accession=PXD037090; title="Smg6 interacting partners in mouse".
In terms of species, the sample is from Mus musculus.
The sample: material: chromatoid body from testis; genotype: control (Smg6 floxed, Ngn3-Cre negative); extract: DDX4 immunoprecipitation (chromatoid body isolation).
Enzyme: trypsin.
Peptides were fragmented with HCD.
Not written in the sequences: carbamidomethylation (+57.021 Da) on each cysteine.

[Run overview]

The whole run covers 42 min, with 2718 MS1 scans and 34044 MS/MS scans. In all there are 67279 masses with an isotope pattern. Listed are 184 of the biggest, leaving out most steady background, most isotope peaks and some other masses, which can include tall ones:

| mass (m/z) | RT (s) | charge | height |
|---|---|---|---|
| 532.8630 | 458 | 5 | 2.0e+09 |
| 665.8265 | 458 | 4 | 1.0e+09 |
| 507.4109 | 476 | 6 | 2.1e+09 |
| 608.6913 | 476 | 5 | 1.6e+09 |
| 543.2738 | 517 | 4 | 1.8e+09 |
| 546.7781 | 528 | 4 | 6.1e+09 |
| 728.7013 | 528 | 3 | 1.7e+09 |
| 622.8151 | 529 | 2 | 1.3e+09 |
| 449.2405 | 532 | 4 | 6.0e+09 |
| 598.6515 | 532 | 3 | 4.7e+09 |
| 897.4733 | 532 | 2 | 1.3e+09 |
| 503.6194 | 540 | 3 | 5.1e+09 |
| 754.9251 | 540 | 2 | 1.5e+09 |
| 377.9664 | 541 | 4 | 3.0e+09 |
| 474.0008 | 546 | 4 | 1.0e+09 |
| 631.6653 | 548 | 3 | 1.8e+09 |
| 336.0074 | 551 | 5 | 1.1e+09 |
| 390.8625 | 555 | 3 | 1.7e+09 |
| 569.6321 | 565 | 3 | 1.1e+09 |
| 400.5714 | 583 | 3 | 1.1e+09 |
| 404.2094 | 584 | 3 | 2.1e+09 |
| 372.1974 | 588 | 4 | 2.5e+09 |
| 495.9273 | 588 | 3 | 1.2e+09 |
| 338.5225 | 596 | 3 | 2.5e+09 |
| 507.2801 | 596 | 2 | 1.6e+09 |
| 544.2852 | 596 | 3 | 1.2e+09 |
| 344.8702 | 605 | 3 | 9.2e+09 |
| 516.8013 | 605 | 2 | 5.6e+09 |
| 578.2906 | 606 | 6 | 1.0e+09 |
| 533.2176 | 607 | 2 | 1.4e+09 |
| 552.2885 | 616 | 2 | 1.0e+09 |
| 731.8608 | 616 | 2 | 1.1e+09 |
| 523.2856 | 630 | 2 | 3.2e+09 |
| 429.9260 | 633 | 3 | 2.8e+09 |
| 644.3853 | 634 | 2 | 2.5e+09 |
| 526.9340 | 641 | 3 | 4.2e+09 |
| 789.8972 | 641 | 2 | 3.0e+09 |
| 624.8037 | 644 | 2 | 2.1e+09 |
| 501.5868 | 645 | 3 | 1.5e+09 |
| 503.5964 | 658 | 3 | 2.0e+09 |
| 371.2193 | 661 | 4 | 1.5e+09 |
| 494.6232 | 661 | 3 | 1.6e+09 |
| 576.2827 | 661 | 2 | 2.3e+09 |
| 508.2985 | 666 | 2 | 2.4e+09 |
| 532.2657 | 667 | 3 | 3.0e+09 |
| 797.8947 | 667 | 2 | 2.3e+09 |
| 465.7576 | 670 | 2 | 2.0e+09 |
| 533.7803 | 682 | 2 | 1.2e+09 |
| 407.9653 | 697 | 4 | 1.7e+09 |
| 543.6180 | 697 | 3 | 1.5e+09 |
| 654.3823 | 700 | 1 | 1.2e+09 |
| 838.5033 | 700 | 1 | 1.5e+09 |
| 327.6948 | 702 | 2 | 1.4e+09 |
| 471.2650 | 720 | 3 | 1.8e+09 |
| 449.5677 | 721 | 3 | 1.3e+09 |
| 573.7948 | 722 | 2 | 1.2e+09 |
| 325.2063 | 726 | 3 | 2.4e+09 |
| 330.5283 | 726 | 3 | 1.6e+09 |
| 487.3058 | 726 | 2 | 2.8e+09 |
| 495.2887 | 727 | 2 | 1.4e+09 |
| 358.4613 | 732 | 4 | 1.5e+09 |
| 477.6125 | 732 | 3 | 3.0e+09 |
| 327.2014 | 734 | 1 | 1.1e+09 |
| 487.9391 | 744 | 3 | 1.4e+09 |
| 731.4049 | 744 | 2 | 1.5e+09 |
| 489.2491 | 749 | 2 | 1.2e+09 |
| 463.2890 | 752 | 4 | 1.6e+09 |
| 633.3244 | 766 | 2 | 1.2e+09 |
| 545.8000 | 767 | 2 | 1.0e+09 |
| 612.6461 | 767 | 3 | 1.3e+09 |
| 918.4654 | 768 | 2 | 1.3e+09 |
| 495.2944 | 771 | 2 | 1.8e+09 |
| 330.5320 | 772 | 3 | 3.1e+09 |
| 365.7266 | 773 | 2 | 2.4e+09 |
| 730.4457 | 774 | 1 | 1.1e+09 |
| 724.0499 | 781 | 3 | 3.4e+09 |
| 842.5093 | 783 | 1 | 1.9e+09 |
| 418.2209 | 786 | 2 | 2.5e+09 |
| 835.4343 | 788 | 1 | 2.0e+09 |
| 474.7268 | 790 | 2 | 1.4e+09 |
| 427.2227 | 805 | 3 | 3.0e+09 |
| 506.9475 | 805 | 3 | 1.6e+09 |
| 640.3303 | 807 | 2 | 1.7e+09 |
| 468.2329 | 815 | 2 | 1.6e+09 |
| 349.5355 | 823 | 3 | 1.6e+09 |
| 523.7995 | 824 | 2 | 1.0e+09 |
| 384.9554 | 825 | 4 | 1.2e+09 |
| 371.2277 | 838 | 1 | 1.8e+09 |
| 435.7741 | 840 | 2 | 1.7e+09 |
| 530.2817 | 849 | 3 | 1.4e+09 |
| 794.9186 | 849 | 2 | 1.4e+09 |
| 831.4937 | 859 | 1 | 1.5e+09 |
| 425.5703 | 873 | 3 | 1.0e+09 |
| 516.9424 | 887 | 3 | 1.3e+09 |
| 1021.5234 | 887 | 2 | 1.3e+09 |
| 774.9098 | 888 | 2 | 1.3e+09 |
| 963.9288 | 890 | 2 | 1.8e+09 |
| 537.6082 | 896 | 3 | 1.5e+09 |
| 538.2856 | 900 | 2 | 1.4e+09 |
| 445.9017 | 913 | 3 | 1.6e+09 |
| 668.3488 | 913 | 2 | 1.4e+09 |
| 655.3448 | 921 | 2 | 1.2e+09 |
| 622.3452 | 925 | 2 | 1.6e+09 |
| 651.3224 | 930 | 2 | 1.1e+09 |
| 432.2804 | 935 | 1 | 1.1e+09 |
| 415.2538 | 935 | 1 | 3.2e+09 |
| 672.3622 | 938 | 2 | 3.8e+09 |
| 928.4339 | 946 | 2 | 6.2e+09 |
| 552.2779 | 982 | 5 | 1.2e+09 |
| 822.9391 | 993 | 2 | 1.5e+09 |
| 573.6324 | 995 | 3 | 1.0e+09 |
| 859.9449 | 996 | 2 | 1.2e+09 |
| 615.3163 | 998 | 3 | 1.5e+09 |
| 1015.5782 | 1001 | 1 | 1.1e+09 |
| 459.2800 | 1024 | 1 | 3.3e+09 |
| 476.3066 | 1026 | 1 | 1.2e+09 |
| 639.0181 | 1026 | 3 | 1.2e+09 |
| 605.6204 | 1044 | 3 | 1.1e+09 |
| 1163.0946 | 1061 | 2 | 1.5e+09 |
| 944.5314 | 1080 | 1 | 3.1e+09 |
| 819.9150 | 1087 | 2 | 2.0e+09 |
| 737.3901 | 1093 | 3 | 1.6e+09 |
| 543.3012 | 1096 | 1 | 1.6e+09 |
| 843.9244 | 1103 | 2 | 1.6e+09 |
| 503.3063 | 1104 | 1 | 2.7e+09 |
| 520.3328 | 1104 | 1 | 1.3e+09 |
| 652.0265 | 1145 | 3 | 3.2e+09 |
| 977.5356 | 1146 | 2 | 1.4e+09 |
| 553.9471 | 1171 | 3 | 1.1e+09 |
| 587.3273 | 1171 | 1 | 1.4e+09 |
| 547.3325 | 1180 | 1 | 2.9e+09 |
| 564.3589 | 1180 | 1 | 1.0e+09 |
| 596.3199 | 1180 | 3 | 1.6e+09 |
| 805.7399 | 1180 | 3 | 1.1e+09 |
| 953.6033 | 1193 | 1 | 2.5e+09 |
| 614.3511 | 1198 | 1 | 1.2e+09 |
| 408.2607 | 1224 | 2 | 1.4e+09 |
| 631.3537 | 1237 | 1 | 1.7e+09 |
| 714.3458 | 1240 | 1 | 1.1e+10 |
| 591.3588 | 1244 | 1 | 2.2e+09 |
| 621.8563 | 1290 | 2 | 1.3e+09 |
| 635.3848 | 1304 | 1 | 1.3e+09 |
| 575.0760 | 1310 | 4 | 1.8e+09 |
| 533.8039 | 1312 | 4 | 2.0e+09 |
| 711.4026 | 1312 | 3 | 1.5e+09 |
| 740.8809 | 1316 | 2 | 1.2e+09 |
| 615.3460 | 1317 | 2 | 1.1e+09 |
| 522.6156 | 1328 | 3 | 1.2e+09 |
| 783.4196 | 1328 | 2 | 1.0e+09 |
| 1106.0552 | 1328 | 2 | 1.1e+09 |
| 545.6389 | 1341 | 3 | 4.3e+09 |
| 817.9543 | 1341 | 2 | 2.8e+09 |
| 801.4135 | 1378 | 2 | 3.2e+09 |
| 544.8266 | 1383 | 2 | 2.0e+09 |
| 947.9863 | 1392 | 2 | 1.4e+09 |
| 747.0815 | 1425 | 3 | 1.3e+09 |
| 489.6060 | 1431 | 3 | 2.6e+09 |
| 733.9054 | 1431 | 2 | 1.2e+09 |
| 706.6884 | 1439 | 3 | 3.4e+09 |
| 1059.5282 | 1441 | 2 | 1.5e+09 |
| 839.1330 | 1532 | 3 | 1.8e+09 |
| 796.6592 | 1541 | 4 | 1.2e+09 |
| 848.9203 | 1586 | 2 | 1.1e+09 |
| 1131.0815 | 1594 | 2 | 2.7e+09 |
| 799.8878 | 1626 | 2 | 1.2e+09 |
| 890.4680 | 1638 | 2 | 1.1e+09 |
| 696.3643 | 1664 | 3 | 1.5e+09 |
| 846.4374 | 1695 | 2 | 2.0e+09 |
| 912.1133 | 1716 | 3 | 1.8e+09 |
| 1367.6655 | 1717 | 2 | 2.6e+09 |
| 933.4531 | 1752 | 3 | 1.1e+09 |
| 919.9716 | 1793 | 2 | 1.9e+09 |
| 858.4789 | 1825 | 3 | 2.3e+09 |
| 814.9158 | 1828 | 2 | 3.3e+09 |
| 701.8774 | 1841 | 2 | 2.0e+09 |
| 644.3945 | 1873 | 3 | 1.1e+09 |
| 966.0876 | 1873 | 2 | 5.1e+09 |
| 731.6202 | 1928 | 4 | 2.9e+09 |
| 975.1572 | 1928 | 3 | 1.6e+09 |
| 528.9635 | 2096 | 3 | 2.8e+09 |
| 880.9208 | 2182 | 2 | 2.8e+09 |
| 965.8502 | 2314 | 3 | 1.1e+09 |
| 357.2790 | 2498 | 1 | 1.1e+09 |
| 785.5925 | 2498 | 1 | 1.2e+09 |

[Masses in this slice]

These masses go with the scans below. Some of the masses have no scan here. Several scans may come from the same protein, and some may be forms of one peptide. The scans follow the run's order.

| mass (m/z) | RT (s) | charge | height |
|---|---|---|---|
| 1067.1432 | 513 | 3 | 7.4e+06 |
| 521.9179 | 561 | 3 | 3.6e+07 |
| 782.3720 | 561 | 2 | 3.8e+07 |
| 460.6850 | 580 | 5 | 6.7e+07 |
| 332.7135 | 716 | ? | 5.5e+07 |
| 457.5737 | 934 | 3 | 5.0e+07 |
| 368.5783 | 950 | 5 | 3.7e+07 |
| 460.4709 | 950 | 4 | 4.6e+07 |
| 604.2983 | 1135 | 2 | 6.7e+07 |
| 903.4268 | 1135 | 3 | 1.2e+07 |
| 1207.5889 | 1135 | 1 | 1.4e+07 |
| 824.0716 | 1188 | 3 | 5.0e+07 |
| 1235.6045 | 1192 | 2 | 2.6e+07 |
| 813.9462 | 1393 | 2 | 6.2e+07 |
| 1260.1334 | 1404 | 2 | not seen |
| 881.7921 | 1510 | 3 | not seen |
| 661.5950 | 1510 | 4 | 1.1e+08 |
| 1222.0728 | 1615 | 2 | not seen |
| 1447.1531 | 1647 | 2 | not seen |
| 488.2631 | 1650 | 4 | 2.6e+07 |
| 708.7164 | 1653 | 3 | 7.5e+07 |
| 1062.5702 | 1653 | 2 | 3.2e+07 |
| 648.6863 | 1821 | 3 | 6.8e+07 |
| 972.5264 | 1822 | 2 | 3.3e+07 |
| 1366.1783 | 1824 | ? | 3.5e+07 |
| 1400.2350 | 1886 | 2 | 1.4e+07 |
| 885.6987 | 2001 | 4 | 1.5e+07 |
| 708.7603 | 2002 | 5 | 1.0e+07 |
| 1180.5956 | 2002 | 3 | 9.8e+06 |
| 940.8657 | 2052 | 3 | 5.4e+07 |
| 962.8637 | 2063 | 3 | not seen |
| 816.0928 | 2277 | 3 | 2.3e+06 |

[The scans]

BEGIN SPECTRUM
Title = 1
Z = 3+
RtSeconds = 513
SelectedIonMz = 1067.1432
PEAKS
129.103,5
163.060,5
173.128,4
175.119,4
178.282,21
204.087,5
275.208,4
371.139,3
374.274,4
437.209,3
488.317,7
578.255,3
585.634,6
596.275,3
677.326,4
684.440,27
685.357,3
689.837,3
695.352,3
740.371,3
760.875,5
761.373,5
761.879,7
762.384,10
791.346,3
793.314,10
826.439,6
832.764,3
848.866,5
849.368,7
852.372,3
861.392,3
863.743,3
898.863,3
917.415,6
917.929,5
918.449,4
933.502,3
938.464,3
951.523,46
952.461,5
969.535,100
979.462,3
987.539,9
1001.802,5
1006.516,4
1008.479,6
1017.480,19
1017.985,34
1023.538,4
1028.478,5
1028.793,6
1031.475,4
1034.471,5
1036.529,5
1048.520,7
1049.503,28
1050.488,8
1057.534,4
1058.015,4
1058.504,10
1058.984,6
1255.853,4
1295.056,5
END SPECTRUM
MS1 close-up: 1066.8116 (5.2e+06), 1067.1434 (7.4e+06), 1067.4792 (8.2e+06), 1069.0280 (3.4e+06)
Matches: none found

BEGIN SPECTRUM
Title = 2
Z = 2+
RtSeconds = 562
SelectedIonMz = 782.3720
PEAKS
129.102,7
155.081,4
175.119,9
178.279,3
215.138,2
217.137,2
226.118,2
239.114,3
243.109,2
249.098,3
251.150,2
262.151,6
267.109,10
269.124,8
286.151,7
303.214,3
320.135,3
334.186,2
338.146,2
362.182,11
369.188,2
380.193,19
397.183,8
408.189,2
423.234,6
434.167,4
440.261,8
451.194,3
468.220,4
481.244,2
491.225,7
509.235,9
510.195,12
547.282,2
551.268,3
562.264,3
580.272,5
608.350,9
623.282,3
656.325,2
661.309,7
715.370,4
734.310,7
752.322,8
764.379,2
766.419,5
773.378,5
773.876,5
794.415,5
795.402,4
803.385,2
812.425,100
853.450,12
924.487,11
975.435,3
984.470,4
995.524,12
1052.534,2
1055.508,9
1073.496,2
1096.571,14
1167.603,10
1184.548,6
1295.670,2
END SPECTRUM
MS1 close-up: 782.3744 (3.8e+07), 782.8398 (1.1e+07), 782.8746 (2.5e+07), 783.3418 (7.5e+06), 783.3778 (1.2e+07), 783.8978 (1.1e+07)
Matches:
1) EIHEAGDPPAGVESR | 99%
Ion assignments: y1 = 175.12 | a2 = 215.14 | PAG internal = 226.12 | HE-CO internal = 239.11 | HE-H2O internal = 249.10 | IH internal = 251.15 | y2 = 262.15 | HE internal = 267.11 | HEA-H2O internal = 320.14 | HEA internal = 338.15 | b3-H2O = 362.18 | b3 = 380.19 | b4-H2O = 491.23 | b4 = 509.24 | y5 = 547.28 | b5-H2O = 562.26 | b5 = 580.27 | y13²⁺ = 661.31 | y7 = 715.37 | b7-H2O = 734.31 | b7 = 752.32 | y8-H2O = 794.42 | y8-NH3 = 795.40 | y8 = 812.43 | y10 = 984.47 | y11 = 1055.51 | y12 = 1184.55

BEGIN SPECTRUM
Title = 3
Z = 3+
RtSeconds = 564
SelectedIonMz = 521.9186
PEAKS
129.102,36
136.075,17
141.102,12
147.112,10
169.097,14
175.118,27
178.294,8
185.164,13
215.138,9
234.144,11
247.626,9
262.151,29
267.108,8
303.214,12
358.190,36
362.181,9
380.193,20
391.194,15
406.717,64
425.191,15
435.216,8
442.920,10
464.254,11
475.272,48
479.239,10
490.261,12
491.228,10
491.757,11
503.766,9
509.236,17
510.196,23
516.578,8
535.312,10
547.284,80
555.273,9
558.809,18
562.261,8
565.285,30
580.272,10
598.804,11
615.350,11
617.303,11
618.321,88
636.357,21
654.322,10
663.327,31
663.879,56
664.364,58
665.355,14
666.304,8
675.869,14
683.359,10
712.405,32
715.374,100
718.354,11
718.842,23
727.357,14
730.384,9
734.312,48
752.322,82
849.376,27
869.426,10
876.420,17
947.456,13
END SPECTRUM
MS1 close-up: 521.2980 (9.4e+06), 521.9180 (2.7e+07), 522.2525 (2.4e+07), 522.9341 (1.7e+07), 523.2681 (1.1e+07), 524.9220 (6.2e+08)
The same neutral mass as scan 2, in a different charge state and at about the same time. Shared peaks include scan 2's b3, b4, b5, b7, y1, y2, y5 and y7.
Matches:
1) EIHEAGDPPAGVESR | 99%
Ion assignments: PA-CO internal = 141.10 | PA internal = 169.10 | y1 = 175.12 | a2 = 215.14 | y2 = 262.15 | HE internal = 267.11 | y7²⁺ = 358.19 | b3-H2O = 362.18 | b3 = 380.19 | y3 = 391.19 | y8²⁺ = 406.72 | b8²⁺ = 425.19 | y4 = 490.26 | b4-H2O = 491.23 | b4 = 509.24 | y5 = 547.28 | b5-H2O = 562.26 | b5 = 580.27 | y6 = 618.32 | y7 = 715.37 | b7-H2O = 734.31 | b7 = 752.32 | b8 = 849.38

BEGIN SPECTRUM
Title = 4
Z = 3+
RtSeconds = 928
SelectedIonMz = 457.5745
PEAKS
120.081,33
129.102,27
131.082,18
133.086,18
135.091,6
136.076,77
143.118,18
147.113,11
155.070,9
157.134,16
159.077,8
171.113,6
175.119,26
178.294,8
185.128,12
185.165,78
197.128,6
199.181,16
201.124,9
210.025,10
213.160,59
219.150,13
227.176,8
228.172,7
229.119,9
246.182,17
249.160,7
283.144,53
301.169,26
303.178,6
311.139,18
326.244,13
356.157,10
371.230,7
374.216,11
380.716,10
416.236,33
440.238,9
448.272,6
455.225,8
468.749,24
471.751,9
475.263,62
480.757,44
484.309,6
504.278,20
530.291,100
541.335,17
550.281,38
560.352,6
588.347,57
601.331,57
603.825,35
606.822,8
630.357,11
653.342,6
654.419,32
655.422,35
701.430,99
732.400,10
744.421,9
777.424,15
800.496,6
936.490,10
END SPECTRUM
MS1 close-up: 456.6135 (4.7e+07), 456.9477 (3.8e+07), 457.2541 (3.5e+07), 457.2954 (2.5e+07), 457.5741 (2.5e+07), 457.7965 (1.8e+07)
Matches:
1) SAIYGFGDKGSLR | 95%
Ion assignments: Imm-F = 120.08 | a2 = 131.08 | Imm-Y = 136.08 | b2 = 159.08 | y1 = 175.12 | y8²⁺ = 440.24 | y9²⁺ = 468.75 | y10²⁺ = 550.28 | y5 = 560.35 | y11²⁺ = 606.82 | y7 = 732.40 | y9 = 936.49
Likely interfering peptide: LVIITAGAR [z=2] - b2 = 213.16 | y3 = 303.18 | b3 = 326.24 | y4 = 374.22 | y5 = 475.26 | y6 = 588.35 | y7 = 701.43 | y8 = 800.50

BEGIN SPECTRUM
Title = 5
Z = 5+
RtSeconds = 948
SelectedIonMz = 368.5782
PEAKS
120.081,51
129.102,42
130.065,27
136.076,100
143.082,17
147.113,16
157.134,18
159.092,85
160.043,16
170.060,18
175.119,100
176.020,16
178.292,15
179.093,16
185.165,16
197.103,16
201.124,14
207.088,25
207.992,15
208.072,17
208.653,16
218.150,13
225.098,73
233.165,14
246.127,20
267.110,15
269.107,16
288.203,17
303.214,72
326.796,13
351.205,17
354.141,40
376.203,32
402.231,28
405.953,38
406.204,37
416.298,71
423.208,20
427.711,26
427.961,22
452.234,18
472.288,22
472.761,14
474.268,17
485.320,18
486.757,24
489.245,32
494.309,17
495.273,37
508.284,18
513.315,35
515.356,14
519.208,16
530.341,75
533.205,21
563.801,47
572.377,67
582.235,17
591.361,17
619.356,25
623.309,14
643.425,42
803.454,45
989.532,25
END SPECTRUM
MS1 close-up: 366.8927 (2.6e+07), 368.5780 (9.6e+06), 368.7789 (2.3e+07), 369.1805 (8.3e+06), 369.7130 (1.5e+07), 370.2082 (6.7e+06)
Matches:
1) MSHEPMHWCLNLKR | 99%
Ion assignments: Imm-W = 159.09 | y1 = 175.12 | SH-CO internal = 197.10 | SH-H2O internal = 207.09 | y3²⁺ = 208.65 | SH internal = 225.10 | HE internal = 267.11 | MH internal = 269.11 | y2 = 303.21 | SHE internal = 354.14 | y8³⁺ = 376.20 | y6²⁺ = 402.23 | y3 = 416.30 | y10³⁺ = 452.23 | y7-NH3²⁺ = 486.76 | y7²⁺ = 495.27 | y4-NH3 = 513.32 | y4 = 530.34 | y8²⁺ = 563.80 | b5 = 582.24 | y5 = 643.43 | y6 = 803.45 | y7 = 989.53

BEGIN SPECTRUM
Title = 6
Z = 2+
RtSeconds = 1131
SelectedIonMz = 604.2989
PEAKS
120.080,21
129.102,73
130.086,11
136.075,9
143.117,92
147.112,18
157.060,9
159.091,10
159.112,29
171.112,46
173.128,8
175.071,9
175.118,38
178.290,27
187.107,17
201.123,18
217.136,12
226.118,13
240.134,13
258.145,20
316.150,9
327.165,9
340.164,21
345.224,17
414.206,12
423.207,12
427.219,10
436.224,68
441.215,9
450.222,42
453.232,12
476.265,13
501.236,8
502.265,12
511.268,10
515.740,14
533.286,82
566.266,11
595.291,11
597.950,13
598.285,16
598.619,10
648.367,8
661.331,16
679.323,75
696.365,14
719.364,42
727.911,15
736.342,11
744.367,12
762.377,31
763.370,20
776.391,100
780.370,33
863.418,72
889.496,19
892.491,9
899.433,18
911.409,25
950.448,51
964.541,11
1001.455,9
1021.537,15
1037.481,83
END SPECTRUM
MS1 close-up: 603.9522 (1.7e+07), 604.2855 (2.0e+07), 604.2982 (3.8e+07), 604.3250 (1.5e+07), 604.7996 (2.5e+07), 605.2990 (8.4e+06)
Matches:
1) GLSSSGWGMAVR | 99%
Ion assignments: a2 = 143.12 | SS-H2O internal = 157.06 | Imm-W = 159.09 | b2 = 171.11 | LS-CO internal = 173.13 | SS internal = 175.07 | y1 = 175.12 | LS internal = 201.12 | b3-H2O = 240.13 | b3 = 258.15 | b4-H2O = 327.17 | y3 = 345.22 | y8-H2O²⁺ = 423.21 | y4 = 476.27 | y5 = 533.29 | precursor-H2O²⁺ = 595.29 | y6 = 719.36 | y7 = 776.39 | y8 = 863.42 | y9 = 950.45 | y10 = 1037.48

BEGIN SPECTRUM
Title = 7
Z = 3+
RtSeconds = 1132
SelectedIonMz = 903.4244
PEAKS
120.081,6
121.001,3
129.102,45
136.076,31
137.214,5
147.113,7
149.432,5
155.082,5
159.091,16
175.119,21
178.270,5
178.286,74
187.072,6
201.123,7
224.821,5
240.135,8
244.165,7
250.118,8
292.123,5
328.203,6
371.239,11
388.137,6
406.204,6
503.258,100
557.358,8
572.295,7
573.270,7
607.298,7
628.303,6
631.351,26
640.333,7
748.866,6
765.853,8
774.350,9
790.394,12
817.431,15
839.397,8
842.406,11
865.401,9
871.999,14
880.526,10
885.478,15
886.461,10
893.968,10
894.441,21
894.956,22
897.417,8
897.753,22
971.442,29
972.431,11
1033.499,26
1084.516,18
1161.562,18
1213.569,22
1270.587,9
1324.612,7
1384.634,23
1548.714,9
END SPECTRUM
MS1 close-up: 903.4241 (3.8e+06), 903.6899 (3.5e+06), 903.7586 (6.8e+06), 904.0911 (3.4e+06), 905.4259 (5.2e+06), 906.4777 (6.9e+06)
Matches:
1) DALQREEELEGNYQESWKPSGSR | 99%
Ion assignments: Imm-Y = 136.08 | Imm-W = 159.09 | y1 = 175.12 | b2 = 187.07 | EEE internal = 388.14 | y4 = 406.20 | y5 = 503.26 | y6 = 631.35 | b13²⁺ = 774.35 | y7 = 817.43 | b7 = 842.41 | y8-H2O = 886.46 | precursor-H2O³⁺ = 897.42 | precursor-NH3³⁺ = 897.75 | b8 = 971.44 | y9 = 1033.50 | b9 = 1084.52 | y10 = 1161.56 | b10 = 1213.57 | b11 = 1270.59 | y11 = 1324.61 | b12 = 1384.63

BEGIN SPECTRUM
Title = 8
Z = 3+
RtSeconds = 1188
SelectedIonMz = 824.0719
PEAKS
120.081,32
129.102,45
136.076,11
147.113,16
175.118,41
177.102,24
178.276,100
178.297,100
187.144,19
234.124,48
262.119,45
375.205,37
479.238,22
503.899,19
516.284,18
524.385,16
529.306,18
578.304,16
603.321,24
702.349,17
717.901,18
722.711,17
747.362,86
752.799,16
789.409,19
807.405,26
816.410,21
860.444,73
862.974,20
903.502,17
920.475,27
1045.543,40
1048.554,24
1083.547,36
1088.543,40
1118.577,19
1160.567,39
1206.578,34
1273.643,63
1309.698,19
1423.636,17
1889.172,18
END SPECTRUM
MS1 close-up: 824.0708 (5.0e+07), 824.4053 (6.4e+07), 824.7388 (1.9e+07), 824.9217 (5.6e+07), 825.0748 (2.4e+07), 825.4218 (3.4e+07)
Matches:
1) VNQHVQTLQSECSVLSENLER | 90%
Ion assignments: y1 = 175.12 | b4 = 479.24 | b5 = 578.30 | y6 = 747.36 | b7-H2O = 789.41 | b7 = 807.41 | y7 = 860.44 | b9 = 1048.55 | y10 = 1206.58
Likely interfering peptide: NFILDQTNVSAAAQR [z=2] - b2 = 262.12 | b3 = 375.21 | y6 = 603.32 | y10 = 1045.54 | y11 = 1160.57 | y12 = 1273.64

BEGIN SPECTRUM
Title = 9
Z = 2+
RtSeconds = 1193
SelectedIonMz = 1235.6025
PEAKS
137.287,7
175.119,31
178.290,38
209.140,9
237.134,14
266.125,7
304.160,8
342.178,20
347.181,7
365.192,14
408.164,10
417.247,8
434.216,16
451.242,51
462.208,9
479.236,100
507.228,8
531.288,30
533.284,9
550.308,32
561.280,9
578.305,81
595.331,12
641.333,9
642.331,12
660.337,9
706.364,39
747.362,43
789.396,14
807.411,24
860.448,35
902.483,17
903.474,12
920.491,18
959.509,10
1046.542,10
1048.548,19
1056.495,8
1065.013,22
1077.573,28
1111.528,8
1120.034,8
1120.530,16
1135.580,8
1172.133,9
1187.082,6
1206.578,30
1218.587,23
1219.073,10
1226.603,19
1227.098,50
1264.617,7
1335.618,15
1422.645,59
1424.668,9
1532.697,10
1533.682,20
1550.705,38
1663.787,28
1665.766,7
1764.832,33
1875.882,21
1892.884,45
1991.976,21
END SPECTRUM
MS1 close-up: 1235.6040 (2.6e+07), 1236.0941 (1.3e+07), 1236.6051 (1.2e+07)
The same neutral mass as scan 8, at another charge and at about the same time. Recurring here: scan 8's b4, b5, b7, b9, y1, y6, y7 and y10.
Matches:
1) VNQHVQTLQSECSVLSENLER | 99%
Ion assignments: y1 = 175.12 | HV-CO internal = 209.14 | HV internal = 237.13 | QH internal = 266.13 | y2 = 304.16 | b3 = 342.18 | QHV internal = 365.19 | y3 = 417.25 | a4 = 451.24 | b4-NH3 = 462.21 | b4 = 479.24 | y4 = 531.29 | a5 = 550.31 | b5-NH3 = 561.28 | b5 = 578.31 | y5-H2O = 642.33 | y5 = 660.34 | b6 = 706.36 | y6 = 747.36 | b7-H2O = 789.40 | b7 = 807.41 | y7 = 860.45 | b8-H2O = 902.48 | b8-NH3 = 903.47 | b8 = 920.49 | y8 = 959.51 | y9 = 1046.54 | b9 = 1048.55 | y18-NH3²⁺ = 1056.50 | y18²⁺ = 1065.01 | y19-H2O²⁺ = 1120.03 | y19-NH3²⁺ = 1120.53 | b10 = 1135.58 | y10 = 1206.58 | precursor-H2O²⁺ = 1226.60 | precursor-NH3²⁺ = 1227.10 | b11 = 1264.62 | y11 = 1335.62 | y12 = 1422.65 | b12 = 1424.67 | y13-H2O = 1532.70 | y13-NH3 = 1533.68 | y13 = 1550.71 | y14 = 1663.79 | y15 = 1764.83 | y16-NH3 = 1875.88 | y16 = 1892.88 | y17 = 1991.98

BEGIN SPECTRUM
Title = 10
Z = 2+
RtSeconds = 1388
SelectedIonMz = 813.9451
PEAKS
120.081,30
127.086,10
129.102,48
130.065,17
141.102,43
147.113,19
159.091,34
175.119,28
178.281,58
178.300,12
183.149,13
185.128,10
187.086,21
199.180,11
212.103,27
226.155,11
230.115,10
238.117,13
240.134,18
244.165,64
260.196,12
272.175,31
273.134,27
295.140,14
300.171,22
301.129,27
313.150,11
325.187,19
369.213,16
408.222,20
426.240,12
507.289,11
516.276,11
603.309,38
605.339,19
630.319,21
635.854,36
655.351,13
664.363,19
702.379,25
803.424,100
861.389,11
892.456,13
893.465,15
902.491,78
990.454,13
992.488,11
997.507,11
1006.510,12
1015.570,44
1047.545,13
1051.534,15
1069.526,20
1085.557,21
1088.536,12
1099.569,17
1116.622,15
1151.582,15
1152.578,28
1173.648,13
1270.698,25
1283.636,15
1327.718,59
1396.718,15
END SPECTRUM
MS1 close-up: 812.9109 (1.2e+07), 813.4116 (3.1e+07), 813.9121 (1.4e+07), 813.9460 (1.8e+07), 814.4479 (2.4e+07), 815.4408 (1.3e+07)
Matches: none found

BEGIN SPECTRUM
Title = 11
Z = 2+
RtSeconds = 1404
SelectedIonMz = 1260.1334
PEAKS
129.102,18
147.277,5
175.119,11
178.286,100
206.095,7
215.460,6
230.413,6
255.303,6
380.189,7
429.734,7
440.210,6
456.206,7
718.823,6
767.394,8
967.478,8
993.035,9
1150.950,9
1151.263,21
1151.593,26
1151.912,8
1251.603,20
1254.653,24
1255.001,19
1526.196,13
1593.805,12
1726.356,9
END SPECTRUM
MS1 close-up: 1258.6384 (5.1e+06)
Matches: no confident match

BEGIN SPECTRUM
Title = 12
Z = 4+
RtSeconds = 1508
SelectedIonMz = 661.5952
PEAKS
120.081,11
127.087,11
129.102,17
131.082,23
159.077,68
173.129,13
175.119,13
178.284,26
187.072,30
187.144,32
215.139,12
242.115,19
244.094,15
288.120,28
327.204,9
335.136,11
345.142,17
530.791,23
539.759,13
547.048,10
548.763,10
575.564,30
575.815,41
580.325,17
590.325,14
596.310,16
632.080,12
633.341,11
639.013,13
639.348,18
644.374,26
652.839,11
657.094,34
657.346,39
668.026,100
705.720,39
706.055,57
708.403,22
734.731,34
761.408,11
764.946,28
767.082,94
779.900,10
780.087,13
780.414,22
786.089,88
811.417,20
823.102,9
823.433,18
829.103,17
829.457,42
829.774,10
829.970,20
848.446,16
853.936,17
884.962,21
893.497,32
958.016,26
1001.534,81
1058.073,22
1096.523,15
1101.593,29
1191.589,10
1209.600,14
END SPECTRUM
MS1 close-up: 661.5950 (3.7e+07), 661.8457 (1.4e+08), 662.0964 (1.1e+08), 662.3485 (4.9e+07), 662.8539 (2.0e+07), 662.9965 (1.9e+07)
Matches:
1) TGEGPSLSEQELQKVSTGLEELRR | 99%
Ion assignments: a2 = 131.08 | b2 = 159.08 | y1 = 175.12 | GE internal = 187.07 | GPS internal = 242.12 | GEG internal = 244.09 | b3 = 288.12 | b4 = 345.14 | y9²⁺ = 530.79 | y10²⁺ = 580.33 | y16³⁺ = 639.01 | y16³⁺ iso1 = 639.35 | y11²⁺ = 644.37 | precursor-H2O⁴⁺ = 657.09 | precursor-NH3⁴⁺ = 657.35 | y17³⁺ = 668.03 | y18³⁺ = 705.72 | y18³⁺ iso1 = 706.06 | y12²⁺ = 708.40 | y19³⁺ = 734.73 | y13²⁺ = 764.95 | y20³⁺ = 767.08 | y21³⁺ = 786.09 | y22³⁺ = 829.10 | y15²⁺ = 893.50 | y16²⁺ = 958.02 | y17²⁺ = 1001.53 | y18²⁺ = 1058.07 | y19²⁺ = 1101.59

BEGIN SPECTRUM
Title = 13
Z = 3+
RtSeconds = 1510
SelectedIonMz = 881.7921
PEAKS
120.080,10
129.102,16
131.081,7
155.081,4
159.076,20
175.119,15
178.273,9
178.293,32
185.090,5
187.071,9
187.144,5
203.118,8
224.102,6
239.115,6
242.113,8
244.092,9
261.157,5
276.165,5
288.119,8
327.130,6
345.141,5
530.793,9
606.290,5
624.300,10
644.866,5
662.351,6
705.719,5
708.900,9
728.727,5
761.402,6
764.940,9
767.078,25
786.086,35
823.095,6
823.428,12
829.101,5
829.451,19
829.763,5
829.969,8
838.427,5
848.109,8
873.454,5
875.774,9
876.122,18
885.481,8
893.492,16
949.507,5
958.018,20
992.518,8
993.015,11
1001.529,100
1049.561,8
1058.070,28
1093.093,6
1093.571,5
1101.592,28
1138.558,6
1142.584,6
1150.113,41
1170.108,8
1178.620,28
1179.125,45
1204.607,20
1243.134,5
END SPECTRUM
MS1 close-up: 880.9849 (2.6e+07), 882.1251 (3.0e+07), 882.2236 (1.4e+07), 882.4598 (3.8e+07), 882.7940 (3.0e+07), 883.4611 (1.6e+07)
The same neutral mass as scan 12, in a different charge state and at about the same time. The peaks in common include scan 12's y13²⁺, y15²⁺, y16²⁺, y17²⁺, y18²⁺, y19²⁺, y21³⁺ and y22³⁺.
Matches:
1) TGEGPSLSEQELQKVSTGLEELRR | 99%
Ion assignments: a2 = 131.08 | GP internal = 155.08 | b2 = 159.08 | y1 = 175.12 | PS internal = 185.09 | GE internal = 187.07 | GPS-H2O internal = 224.10 | GPS internal = 242.11 | GEG internal = 244.09 | b3 = 288.12 | b4-H2O = 327.13 | b4 = 345.14 | y9²⁺ = 530.79 | b7-H2O = 624.30 | y13²⁺ = 764.94 | y21³⁺ = 786.09 | y22³⁺ = 829.10 | y14²⁺ = 829.45 | y23³⁺ = 848.11 | precursor-H2O³⁺ = 875.77 | precursor-NH3³⁺ = 876.12 | y15²⁺ = 893.49 | y16-NH3²⁺ = 949.51 | y16²⁺ = 958.02 | y17-H2O²⁺ = 992.52 | y17-NH3²⁺ = 993.02 | y17²⁺ = 1001.53 | y18-NH3²⁺ = 1049.56 | y18²⁺ = 1058.07 | y19-NH3²⁺ = 1093.09 | y19²⁺ = 1101.59 | y20²⁺ = 1150.11 | y21-NH3²⁺ = 1170.11 | y21²⁺ = 1178.62 | y21²⁺ iso1 = 1179.13 | y22²⁺ = 1243.13

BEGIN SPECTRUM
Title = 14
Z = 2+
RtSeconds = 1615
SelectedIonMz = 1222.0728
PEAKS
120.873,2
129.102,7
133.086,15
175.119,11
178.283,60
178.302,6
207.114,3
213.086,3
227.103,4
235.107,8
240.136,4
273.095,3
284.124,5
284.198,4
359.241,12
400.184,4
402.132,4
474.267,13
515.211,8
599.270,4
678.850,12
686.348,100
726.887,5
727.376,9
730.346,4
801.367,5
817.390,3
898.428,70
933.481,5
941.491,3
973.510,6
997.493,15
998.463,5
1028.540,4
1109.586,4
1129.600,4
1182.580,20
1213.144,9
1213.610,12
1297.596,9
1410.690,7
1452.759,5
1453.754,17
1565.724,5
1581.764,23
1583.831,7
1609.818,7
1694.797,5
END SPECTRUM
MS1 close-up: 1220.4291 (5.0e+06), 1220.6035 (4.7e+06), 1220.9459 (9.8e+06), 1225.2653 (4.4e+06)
Matches:
1) SFLGNDDIGNLDGQVPDPDDLAR | 99%
Ion assignments: y1 = 175.12 | a2 = 207.11 | PD internal = 213.09 | b2 = 235.11 | y3 = 359.24 | LGND internal = 400.18 | y4 = 474.27 | y6 = 686.35 | y7 = 801.37 | y8 = 898.43 | y9 = 997.49 | y11 = 1182.58 | y12 = 1297.60 | y13 = 1410.69 | y15 = 1581.76

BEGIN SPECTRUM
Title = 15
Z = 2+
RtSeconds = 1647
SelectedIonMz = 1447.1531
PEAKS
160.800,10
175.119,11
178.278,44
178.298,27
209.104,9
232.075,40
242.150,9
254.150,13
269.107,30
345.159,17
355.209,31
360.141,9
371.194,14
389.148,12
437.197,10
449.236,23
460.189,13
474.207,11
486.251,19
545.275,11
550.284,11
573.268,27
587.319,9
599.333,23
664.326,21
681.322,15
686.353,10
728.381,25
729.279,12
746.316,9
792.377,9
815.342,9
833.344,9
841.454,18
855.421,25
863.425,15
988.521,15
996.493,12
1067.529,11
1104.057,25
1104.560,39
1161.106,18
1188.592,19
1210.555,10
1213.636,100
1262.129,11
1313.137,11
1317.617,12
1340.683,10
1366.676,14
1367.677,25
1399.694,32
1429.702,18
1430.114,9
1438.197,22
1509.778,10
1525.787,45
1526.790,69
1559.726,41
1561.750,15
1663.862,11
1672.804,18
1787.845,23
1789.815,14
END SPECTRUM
Matches:
1) ACIENGTSCIDICGEPQFLELMHAK | 99%
Ion assignments: b2 = 232.08 | b3 = 345.16 | y3 = 355.21 | CID internal = 389.15 | b4 = 474.21 | y4 = 486.25 | y5 = 599.33 | y6 = 728.38 | b7-NH3 = 729.28 | b7 = 746.32 | b8-H2O = 815.34 | b8 = 833.34 | y7 = 841.45 | y8 = 988.52 | y21²⁺ = 1210.56 | y10 = 1213.64 | y12 = 1399.69 | y13 = 1559.73 | y14 = 1672.80 | y15 = 1787.85
Likely interfering peptide: IQEMALPMMLAHPPQNLIAQSQSGTGK [z=2] - b2 = 242.15 | b3 = 371.19 | y5 = 449.24 | b5 = 573.27 | y7 = 664.33 | b6 = 686.35 | y9 = 863.43 | y15 = 1525.79

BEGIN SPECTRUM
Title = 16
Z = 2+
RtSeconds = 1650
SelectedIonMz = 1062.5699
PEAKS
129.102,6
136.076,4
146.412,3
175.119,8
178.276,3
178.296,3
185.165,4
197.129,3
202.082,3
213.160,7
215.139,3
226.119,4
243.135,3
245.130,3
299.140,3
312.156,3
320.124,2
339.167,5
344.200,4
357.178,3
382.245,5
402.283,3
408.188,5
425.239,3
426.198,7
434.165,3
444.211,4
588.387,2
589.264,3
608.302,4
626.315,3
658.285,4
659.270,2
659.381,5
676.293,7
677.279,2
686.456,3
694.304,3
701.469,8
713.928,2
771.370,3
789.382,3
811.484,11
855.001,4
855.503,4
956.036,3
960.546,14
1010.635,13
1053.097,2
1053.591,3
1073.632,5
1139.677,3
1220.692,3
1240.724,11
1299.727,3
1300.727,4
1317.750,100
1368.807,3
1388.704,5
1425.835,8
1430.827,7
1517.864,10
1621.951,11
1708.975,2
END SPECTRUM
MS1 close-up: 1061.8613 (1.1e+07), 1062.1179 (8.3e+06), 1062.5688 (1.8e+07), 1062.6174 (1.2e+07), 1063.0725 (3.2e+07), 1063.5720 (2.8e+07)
Matches:
1) ELNSYSIPFLGSDISVVKR | 99%
Ion assignments: Imm-Y = 136.08 | y1 = 175.12 | NS internal = 202.08 | a2 = 215.14 | b2 = 243.14 | PF internal = 245.13 | b3-H2O = 339.17 | b3 = 357.18 | y3 = 402.28 | b4-H2O = 426.20 | b4 = 444.21 | y5 = 588.39 | b5-H2O = 589.26 | y12²⁺ = 659.38 | b6-H2O = 676.29 | b6-NH3 = 677.28 | b6 = 694.30 | y6 = 701.47 | b7-H2O = 789.38 | y9 = 960.55 | y10 = 1073.63 | y11 = 1220.69 | y12-H2O = 1299.73 | y12-NH3 = 1300.73 | y12 = 1317.75 | y13 = 1430.83 | y14 = 1517.86
Likely interfering peptide: VLMASPVGKTEPQVLATLLR [z=2] - b2 = 213.16 | b3 = 344.20 | y6 = 686.46 | y9 = 1010.64 | y10 = 1139.68 | y11 = 1240.72 | y13 = 1425.84

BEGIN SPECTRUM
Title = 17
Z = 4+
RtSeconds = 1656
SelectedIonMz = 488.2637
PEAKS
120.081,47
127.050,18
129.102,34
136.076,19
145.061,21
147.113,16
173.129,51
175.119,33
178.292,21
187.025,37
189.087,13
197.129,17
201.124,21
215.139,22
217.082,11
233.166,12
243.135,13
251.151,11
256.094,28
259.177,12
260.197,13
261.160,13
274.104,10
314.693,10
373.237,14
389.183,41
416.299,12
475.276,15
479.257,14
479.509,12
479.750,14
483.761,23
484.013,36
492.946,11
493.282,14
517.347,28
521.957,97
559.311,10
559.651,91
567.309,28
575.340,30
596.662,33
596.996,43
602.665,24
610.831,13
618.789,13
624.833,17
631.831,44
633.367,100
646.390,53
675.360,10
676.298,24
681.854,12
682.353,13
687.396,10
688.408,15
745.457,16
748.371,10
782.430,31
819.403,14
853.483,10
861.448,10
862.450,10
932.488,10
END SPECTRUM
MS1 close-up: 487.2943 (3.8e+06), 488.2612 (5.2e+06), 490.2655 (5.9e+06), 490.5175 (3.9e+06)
Matches:
1) GSELSERIEGFVETLKR | 99%
Ion assignments: Imm-F = 120.08 | b2-H2O = 127.05 | b2 = 145.06 | LS-CO internal = 173.13 | y1 = 175.12 | SE-CO internal = 189.09 | TL-H2O internal = 197.13 | LS internal = 201.12 | TL internal = 215.14 | SE internal = 217.08 | EL internal = 243.14 | b3-H2O = 256.09 | y4²⁺ = 259.18 | b3 = 274.10 | y5-H2O²⁺ = 314.69 | y6²⁺ = 373.24 | y3 = 416.30 | y8²⁺ = 475.28 | precursor-H2O⁴⁺ = 483.76 | precursor-NH3⁴⁺ = 484.01 | y12³⁺ = 492.95 | y12³⁺ iso1 = 493.28 | y4 = 517.35 | y13³⁺ = 521.96 | y14³⁺ = 559.65 | y15³⁺ = 602.67 | y5 = 646.39 | y6 = 745.46 | y13²⁺ = 782.43

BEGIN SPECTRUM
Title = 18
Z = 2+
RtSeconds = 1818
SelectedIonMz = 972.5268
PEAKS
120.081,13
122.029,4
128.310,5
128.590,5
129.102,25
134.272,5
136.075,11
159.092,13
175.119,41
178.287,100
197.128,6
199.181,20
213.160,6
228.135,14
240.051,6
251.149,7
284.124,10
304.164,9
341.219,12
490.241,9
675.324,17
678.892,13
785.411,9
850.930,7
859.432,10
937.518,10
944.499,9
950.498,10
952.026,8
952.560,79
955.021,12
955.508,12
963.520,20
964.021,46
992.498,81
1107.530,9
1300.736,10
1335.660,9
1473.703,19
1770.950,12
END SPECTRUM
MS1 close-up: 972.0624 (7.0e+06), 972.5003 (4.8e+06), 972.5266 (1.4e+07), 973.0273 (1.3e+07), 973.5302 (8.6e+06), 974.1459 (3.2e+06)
Matches:
1) LLGGLGGRLDGFLGQWER | 90%
Ion assignments: Imm-F = 120.08 | Imm-W = 159.09 | y1 = 175.12 | a2 = 199.18 | LGG internal = 228.14 | y2 = 304.16 | b4 = 341.22 | y3 = 490.24 | y5 = 675.32 | y16-NH3²⁺ = 850.93 | y16²⁺ = 859.43 | b10 = 952.56 | precursor-H2O²⁺ = 963.52 | precursor-NH3²⁺ = 964.02 | y8 = 992.50 | y9 = 1107.53 | y13-NH3 = 1473.70

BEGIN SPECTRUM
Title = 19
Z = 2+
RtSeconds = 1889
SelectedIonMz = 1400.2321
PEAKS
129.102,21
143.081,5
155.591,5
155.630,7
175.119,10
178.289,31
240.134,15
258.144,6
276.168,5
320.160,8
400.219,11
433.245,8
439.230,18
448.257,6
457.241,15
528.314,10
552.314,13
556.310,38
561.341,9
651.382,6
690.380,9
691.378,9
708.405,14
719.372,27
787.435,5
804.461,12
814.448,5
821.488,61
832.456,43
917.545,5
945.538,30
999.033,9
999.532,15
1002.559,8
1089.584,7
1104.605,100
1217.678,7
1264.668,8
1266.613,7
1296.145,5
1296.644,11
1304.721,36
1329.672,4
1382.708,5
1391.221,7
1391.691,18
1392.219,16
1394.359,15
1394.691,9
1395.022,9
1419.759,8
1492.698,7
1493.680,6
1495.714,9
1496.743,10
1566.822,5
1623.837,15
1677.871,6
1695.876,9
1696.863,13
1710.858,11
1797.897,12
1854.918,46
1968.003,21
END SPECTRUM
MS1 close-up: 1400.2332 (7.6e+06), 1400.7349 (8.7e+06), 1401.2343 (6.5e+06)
Matches:
1) AAEKGVYIIGSSGFDSIPADLGVLYTR | 99%
Ion assignments: b2 = 143.08 | y1 = 175.12 | EK-H2O internal = 240.13 | EK internal = 258.14 | y2 = 276.17 | GVY internal = 320.16 | b4 = 400.22 | GVYI internal = 433.25 | y3 = 439.23 | KGVY internal = 448.26 | b5 = 457.24 | a6 = 528.31 | y4 = 552.31 | b6 = 556.31 | y5 = 651.38 | y6-NH3 = 691.38 | y6 = 708.41 | b7 = 719.37 | y7-NH3 = 804.46 | b8-H2O = 814.45 | y7 = 821.49 | b8 = 832.46 | a9 = 917.55 | b9 = 945.54 | b10 = 1002.56 | b11 = 1089.58 | y10 = 1104.61 | y11 = 1217.68 | y24²⁺ = 1264.67 | y12 = 1304.72 | precursor-H2O²⁺ = 1391.22 | y13 = 1419.76 | y14 = 1566.82 | y15 = 1623.84 | b17 = 1695.88 | y16 = 1710.86 | y17 = 1797.90 | y18 = 1854.92 | y19 = 1968.00

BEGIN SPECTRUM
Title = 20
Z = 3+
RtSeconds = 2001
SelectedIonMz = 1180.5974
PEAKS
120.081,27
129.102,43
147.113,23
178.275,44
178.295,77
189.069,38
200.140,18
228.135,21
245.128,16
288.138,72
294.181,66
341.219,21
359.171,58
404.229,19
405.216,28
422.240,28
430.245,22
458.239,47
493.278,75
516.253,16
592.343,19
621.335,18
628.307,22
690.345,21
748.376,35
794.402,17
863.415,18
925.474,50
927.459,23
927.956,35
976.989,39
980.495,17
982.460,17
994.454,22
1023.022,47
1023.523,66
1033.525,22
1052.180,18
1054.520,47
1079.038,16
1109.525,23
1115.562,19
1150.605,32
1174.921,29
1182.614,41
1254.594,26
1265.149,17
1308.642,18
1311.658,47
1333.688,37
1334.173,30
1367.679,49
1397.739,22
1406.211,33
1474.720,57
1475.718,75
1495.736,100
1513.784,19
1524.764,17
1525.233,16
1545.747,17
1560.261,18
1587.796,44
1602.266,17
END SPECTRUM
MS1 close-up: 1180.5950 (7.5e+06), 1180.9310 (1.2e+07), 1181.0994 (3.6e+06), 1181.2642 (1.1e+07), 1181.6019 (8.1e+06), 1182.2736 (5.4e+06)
Matches:
1) MGVVECAKHELLQPFNVLYEKEGEFVAQFK | 99%
Ion assignments: Imm-F = 120.08 | y1-H2O = 129.10 | y1 = 147.11 | b2 = 189.07 | AK internal = 200.14 | PF internal = 245.13 | b3 = 288.14 | y2 = 294.18 | PFN internal = 359.17 | y3-H2O = 404.23 | y3-NH3 = 405.22 | y3 = 422.24 | PFNV internal = 458.24 | y4 = 493.28 | b5 = 516.25 | y5 = 592.34 | b13²⁺ = 748.38 | y13²⁺ = 794.40 | y8 = 925.47 | b16²⁺ = 927.46 | b16²⁺ iso1 = 927.96 | b17²⁺ = 976.99 | b9-H2O = 994.45 | y17²⁺ = 1023.02 | y17²⁺ iso1 = 1023.52 | b18²⁺ = 1033.53 | y9 = 1054.52 | precursor-NH3³⁺ = 1174.92 | y10 = 1182.61 | b11 = 1254.59 | y11 = 1311.66 | b12 = 1367.68 | y12 = 1474.72 | y12 iso1 = 1475.72 | b13 = 1495.74 | y13 = 1587.80

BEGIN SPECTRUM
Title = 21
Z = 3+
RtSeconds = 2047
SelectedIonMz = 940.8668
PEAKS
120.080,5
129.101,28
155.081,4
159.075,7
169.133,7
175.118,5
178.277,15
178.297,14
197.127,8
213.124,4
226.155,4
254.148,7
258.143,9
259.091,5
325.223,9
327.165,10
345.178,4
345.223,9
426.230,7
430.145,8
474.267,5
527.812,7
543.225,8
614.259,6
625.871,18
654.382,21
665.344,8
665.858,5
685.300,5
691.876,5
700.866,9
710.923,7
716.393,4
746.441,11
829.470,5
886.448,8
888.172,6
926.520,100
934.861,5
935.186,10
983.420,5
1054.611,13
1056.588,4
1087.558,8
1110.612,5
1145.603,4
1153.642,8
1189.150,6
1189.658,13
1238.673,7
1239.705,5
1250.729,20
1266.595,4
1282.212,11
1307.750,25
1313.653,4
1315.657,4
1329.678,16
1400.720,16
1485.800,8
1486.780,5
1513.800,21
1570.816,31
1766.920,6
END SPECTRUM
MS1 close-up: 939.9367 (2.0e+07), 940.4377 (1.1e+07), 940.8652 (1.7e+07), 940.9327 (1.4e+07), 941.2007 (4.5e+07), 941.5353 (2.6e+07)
Matches:
1) SAVSVASLRSELEALGPVKPILEELGR | 99%
Ion assignments: GP internal = 155.08 | b2 = 159.08 | PV-CO internal = 169.13 | y1 = 175.12 | PV internal = 197.13 | KP internal = 226.16 | GPV internal = 254.15 | b3 = 258.14 | EE internal = 259.09 | PVK internal = 325.22 | b4-H2O = 327.17 | b4 = 345.18 | y3 = 345.22 | b5-H2O = 426.23 | y4 = 474.27 | y9²⁺ = 527.81 | y11²⁺ = 625.87 | y12²⁺ = 654.38 | b13²⁺ = 665.34 | b14-H2O²⁺ = 691.88 | b14²⁺ = 700.87 | y13²⁺ = 710.92 | y6 = 716.39 | y14²⁺ = 746.44 | y7 = 829.47 | y25³⁺ = 888.17 | y8 = 926.52 | precursor-H2O³⁺ = 934.86 | precursor-NH3³⁺ = 935.19 | y9 = 1054.61 | b11 = 1087.56 | y21²⁺ = 1153.64 | y22²⁺ = 1189.15 | y22²⁺ iso1 = 1189.66 | b24²⁺ = 1238.67 | y11 = 1250.73 | y24²⁺ = 1282.21 | y12 = 1307.75 | b13 = 1329.68 | b14 = 1400.72 | b15 = 1513.80 | b16 = 1570.82 | b18 = 1766.92

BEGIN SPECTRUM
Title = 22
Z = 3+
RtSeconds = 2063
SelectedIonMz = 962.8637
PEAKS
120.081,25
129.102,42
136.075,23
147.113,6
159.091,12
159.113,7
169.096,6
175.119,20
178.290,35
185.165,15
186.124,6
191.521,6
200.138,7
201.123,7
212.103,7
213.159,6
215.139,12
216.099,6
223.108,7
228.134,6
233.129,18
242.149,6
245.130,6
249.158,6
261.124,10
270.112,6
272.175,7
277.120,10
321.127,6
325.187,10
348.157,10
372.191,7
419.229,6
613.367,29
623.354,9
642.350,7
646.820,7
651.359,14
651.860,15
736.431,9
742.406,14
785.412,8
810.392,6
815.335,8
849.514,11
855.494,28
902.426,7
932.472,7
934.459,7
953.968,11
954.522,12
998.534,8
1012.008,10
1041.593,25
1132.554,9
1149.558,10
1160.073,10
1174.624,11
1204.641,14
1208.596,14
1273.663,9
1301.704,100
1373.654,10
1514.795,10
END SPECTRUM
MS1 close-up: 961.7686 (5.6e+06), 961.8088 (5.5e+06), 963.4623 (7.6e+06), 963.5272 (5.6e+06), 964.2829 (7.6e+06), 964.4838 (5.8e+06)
Matches:
1) VLKNNIDSIFEVGGVPYSVLEPVLER | 90%
Ion assignments: Imm-F = 120.08 | Imm-Y = 136.08 | y1 = 175.12 | a2 = 185.17 | NI-CO internal = 200.14 | SI internal = 201.12 | b2 = 213.16 | NI internal = 228.13 | PY-CO internal = 233.13 | PY internal = 261.12 | y5 = 613.37 | y11-H2O²⁺ = 642.35 | y11²⁺ = 651.36 | y11²⁺ iso1 = 651.86 | y6 = 742.41 | y7 = 855.49 | y9 = 1041.59 | y10 = 1204.64 | b11 = 1273.66 | y11 = 1301.70 | y14 = 1514.80

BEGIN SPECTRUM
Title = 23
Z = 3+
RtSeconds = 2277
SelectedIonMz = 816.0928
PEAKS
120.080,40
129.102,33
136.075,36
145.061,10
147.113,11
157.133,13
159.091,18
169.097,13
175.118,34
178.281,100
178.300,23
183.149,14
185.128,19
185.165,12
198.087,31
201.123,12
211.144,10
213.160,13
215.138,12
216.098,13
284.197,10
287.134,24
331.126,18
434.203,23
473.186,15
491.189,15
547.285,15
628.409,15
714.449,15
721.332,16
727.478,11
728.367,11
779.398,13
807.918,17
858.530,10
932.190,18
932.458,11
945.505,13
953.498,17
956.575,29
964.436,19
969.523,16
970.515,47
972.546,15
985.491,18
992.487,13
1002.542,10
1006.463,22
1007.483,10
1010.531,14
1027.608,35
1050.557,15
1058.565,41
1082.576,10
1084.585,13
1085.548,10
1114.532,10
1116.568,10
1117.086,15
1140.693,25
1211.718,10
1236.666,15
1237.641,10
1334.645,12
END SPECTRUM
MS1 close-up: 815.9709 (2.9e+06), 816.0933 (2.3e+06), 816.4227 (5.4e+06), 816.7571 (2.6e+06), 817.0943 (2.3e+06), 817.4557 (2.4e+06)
Matches:
1) GSADPLNSAFHLTYNMVLNLLR | 90%
Ion assignments: Imm-F = 120.08 | Imm-Y = 136.08 | b2 = 145.06 | y1 = 175.12 | b3-H2O = 198.09 | b3 = 216.10 | b4 = 331.13 | y5 = 628.41 | y6 = 727.48 | y7 = 858.53 | y16²⁺ = 953.50 | y18²⁺ = 1058.57 | y10 = 1236.67

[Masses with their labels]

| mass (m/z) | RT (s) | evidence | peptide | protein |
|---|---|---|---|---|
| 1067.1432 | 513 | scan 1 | unassigned | - |
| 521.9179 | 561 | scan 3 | EIHEAGDPPAGVESR | Tsks |
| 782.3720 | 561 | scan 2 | EIHEAGDPPAGVESR | Tsks |
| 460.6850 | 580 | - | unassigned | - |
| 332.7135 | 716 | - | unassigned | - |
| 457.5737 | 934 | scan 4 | SAIYGFGDKGSLR | Sccpdh |
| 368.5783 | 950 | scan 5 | MSHEPMHWCLNLKR | Tsks |
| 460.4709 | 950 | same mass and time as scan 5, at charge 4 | MSHEPMHWCLNLKR | Tsks |
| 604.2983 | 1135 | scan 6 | GLSSSGWGMAVR | Tsks |
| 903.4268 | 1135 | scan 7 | DALQREEELEGNYQESWKPSGSR | Eloa |
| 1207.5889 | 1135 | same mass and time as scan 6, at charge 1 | GLSSSGWGMAVR | Tsks |
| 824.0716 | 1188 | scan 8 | VNQHVQTLQSECSVLSENLER | Tsks |
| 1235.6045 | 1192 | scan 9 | VNQHVQTLQSECSVLSENLER | Tsks |
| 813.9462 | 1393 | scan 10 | unassigned | - |
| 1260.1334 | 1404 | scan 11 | unassigned | - |
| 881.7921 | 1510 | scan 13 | TGEGPSLSEQELQKVSTGLEELRR | Tsks |
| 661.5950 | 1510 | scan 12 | TGEGPSLSEQELQKVSTGLEELRR | Tsks |
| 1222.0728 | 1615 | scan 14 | SFLGNDDIGNLDGQVPDPDDLAR | Ranbp2 |
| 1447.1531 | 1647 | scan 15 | ACIENGTSCIDICGEPQFLELMHAK | Sccpdh |
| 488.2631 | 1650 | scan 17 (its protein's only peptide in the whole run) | GSELSERIEGFVETLKR | Eif2b2 (rests on one peptide) |
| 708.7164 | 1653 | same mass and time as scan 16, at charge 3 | ELNSYSIPFLGSDISVVKR | Sccpdh |
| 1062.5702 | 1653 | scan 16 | ELNSYSIPFLGSDISVVKR | Sccpdh |
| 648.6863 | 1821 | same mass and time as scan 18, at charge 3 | LLGGLGGRLDGFLGQWER | Tsks |
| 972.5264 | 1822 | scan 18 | LLGGLGGRLDGFLGQWER | Tsks |
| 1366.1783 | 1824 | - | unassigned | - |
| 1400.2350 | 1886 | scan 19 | AAEKGVYIIGSSGFDSIPADLGVLYTR | Sccpdh |
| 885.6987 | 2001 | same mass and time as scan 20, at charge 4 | MGVVECAKHELLQPFNVLYEKEGEFVAQFK | Pa2g4 |
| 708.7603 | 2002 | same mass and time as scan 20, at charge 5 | MGVVECAKHELLQPFNVLYEKEGEFVAQFK | Pa2g4 |
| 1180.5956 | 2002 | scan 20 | MGVVECAKHELLQPFNVLYEKEGEFVAQFK | Pa2g4 |
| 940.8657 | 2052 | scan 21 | SAVSVASLRSELEALGPVKPILEELGR | Tsks |
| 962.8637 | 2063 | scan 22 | VLKNNIDSIFEVGGVPYSVLEPVLER | Eloa |
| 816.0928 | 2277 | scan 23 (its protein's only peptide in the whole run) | GSADPLNSAFHLTYNMVLNLLR | Mtrex (rests on one peptide) |

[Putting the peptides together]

- Scans 2, 3, 5, 6, 8, 9, 12, 13, 18 and 21: 7 peptides of Testis-specific serine kinase substrate (Tsks, O54887). These scans cover residues 14-28, 62-75, 155-175, 290-325, 347-364 and 393-419 of its 585 residues.
- Scans 4, 15, 16 and 19: 4 peptides of Saccharopine dehydrogenase-like oxidoreductase (Sccpdh, Q8R127). These scans cover residues 112-136, 141-167, 199-211 and 240-258 of its 429 residues.
- Scans 7 and 22: 2 peptides of Elongin-A (Eloa, Q8CB77). These scans cover residues 100-122 and 557-582 of its 773 residues.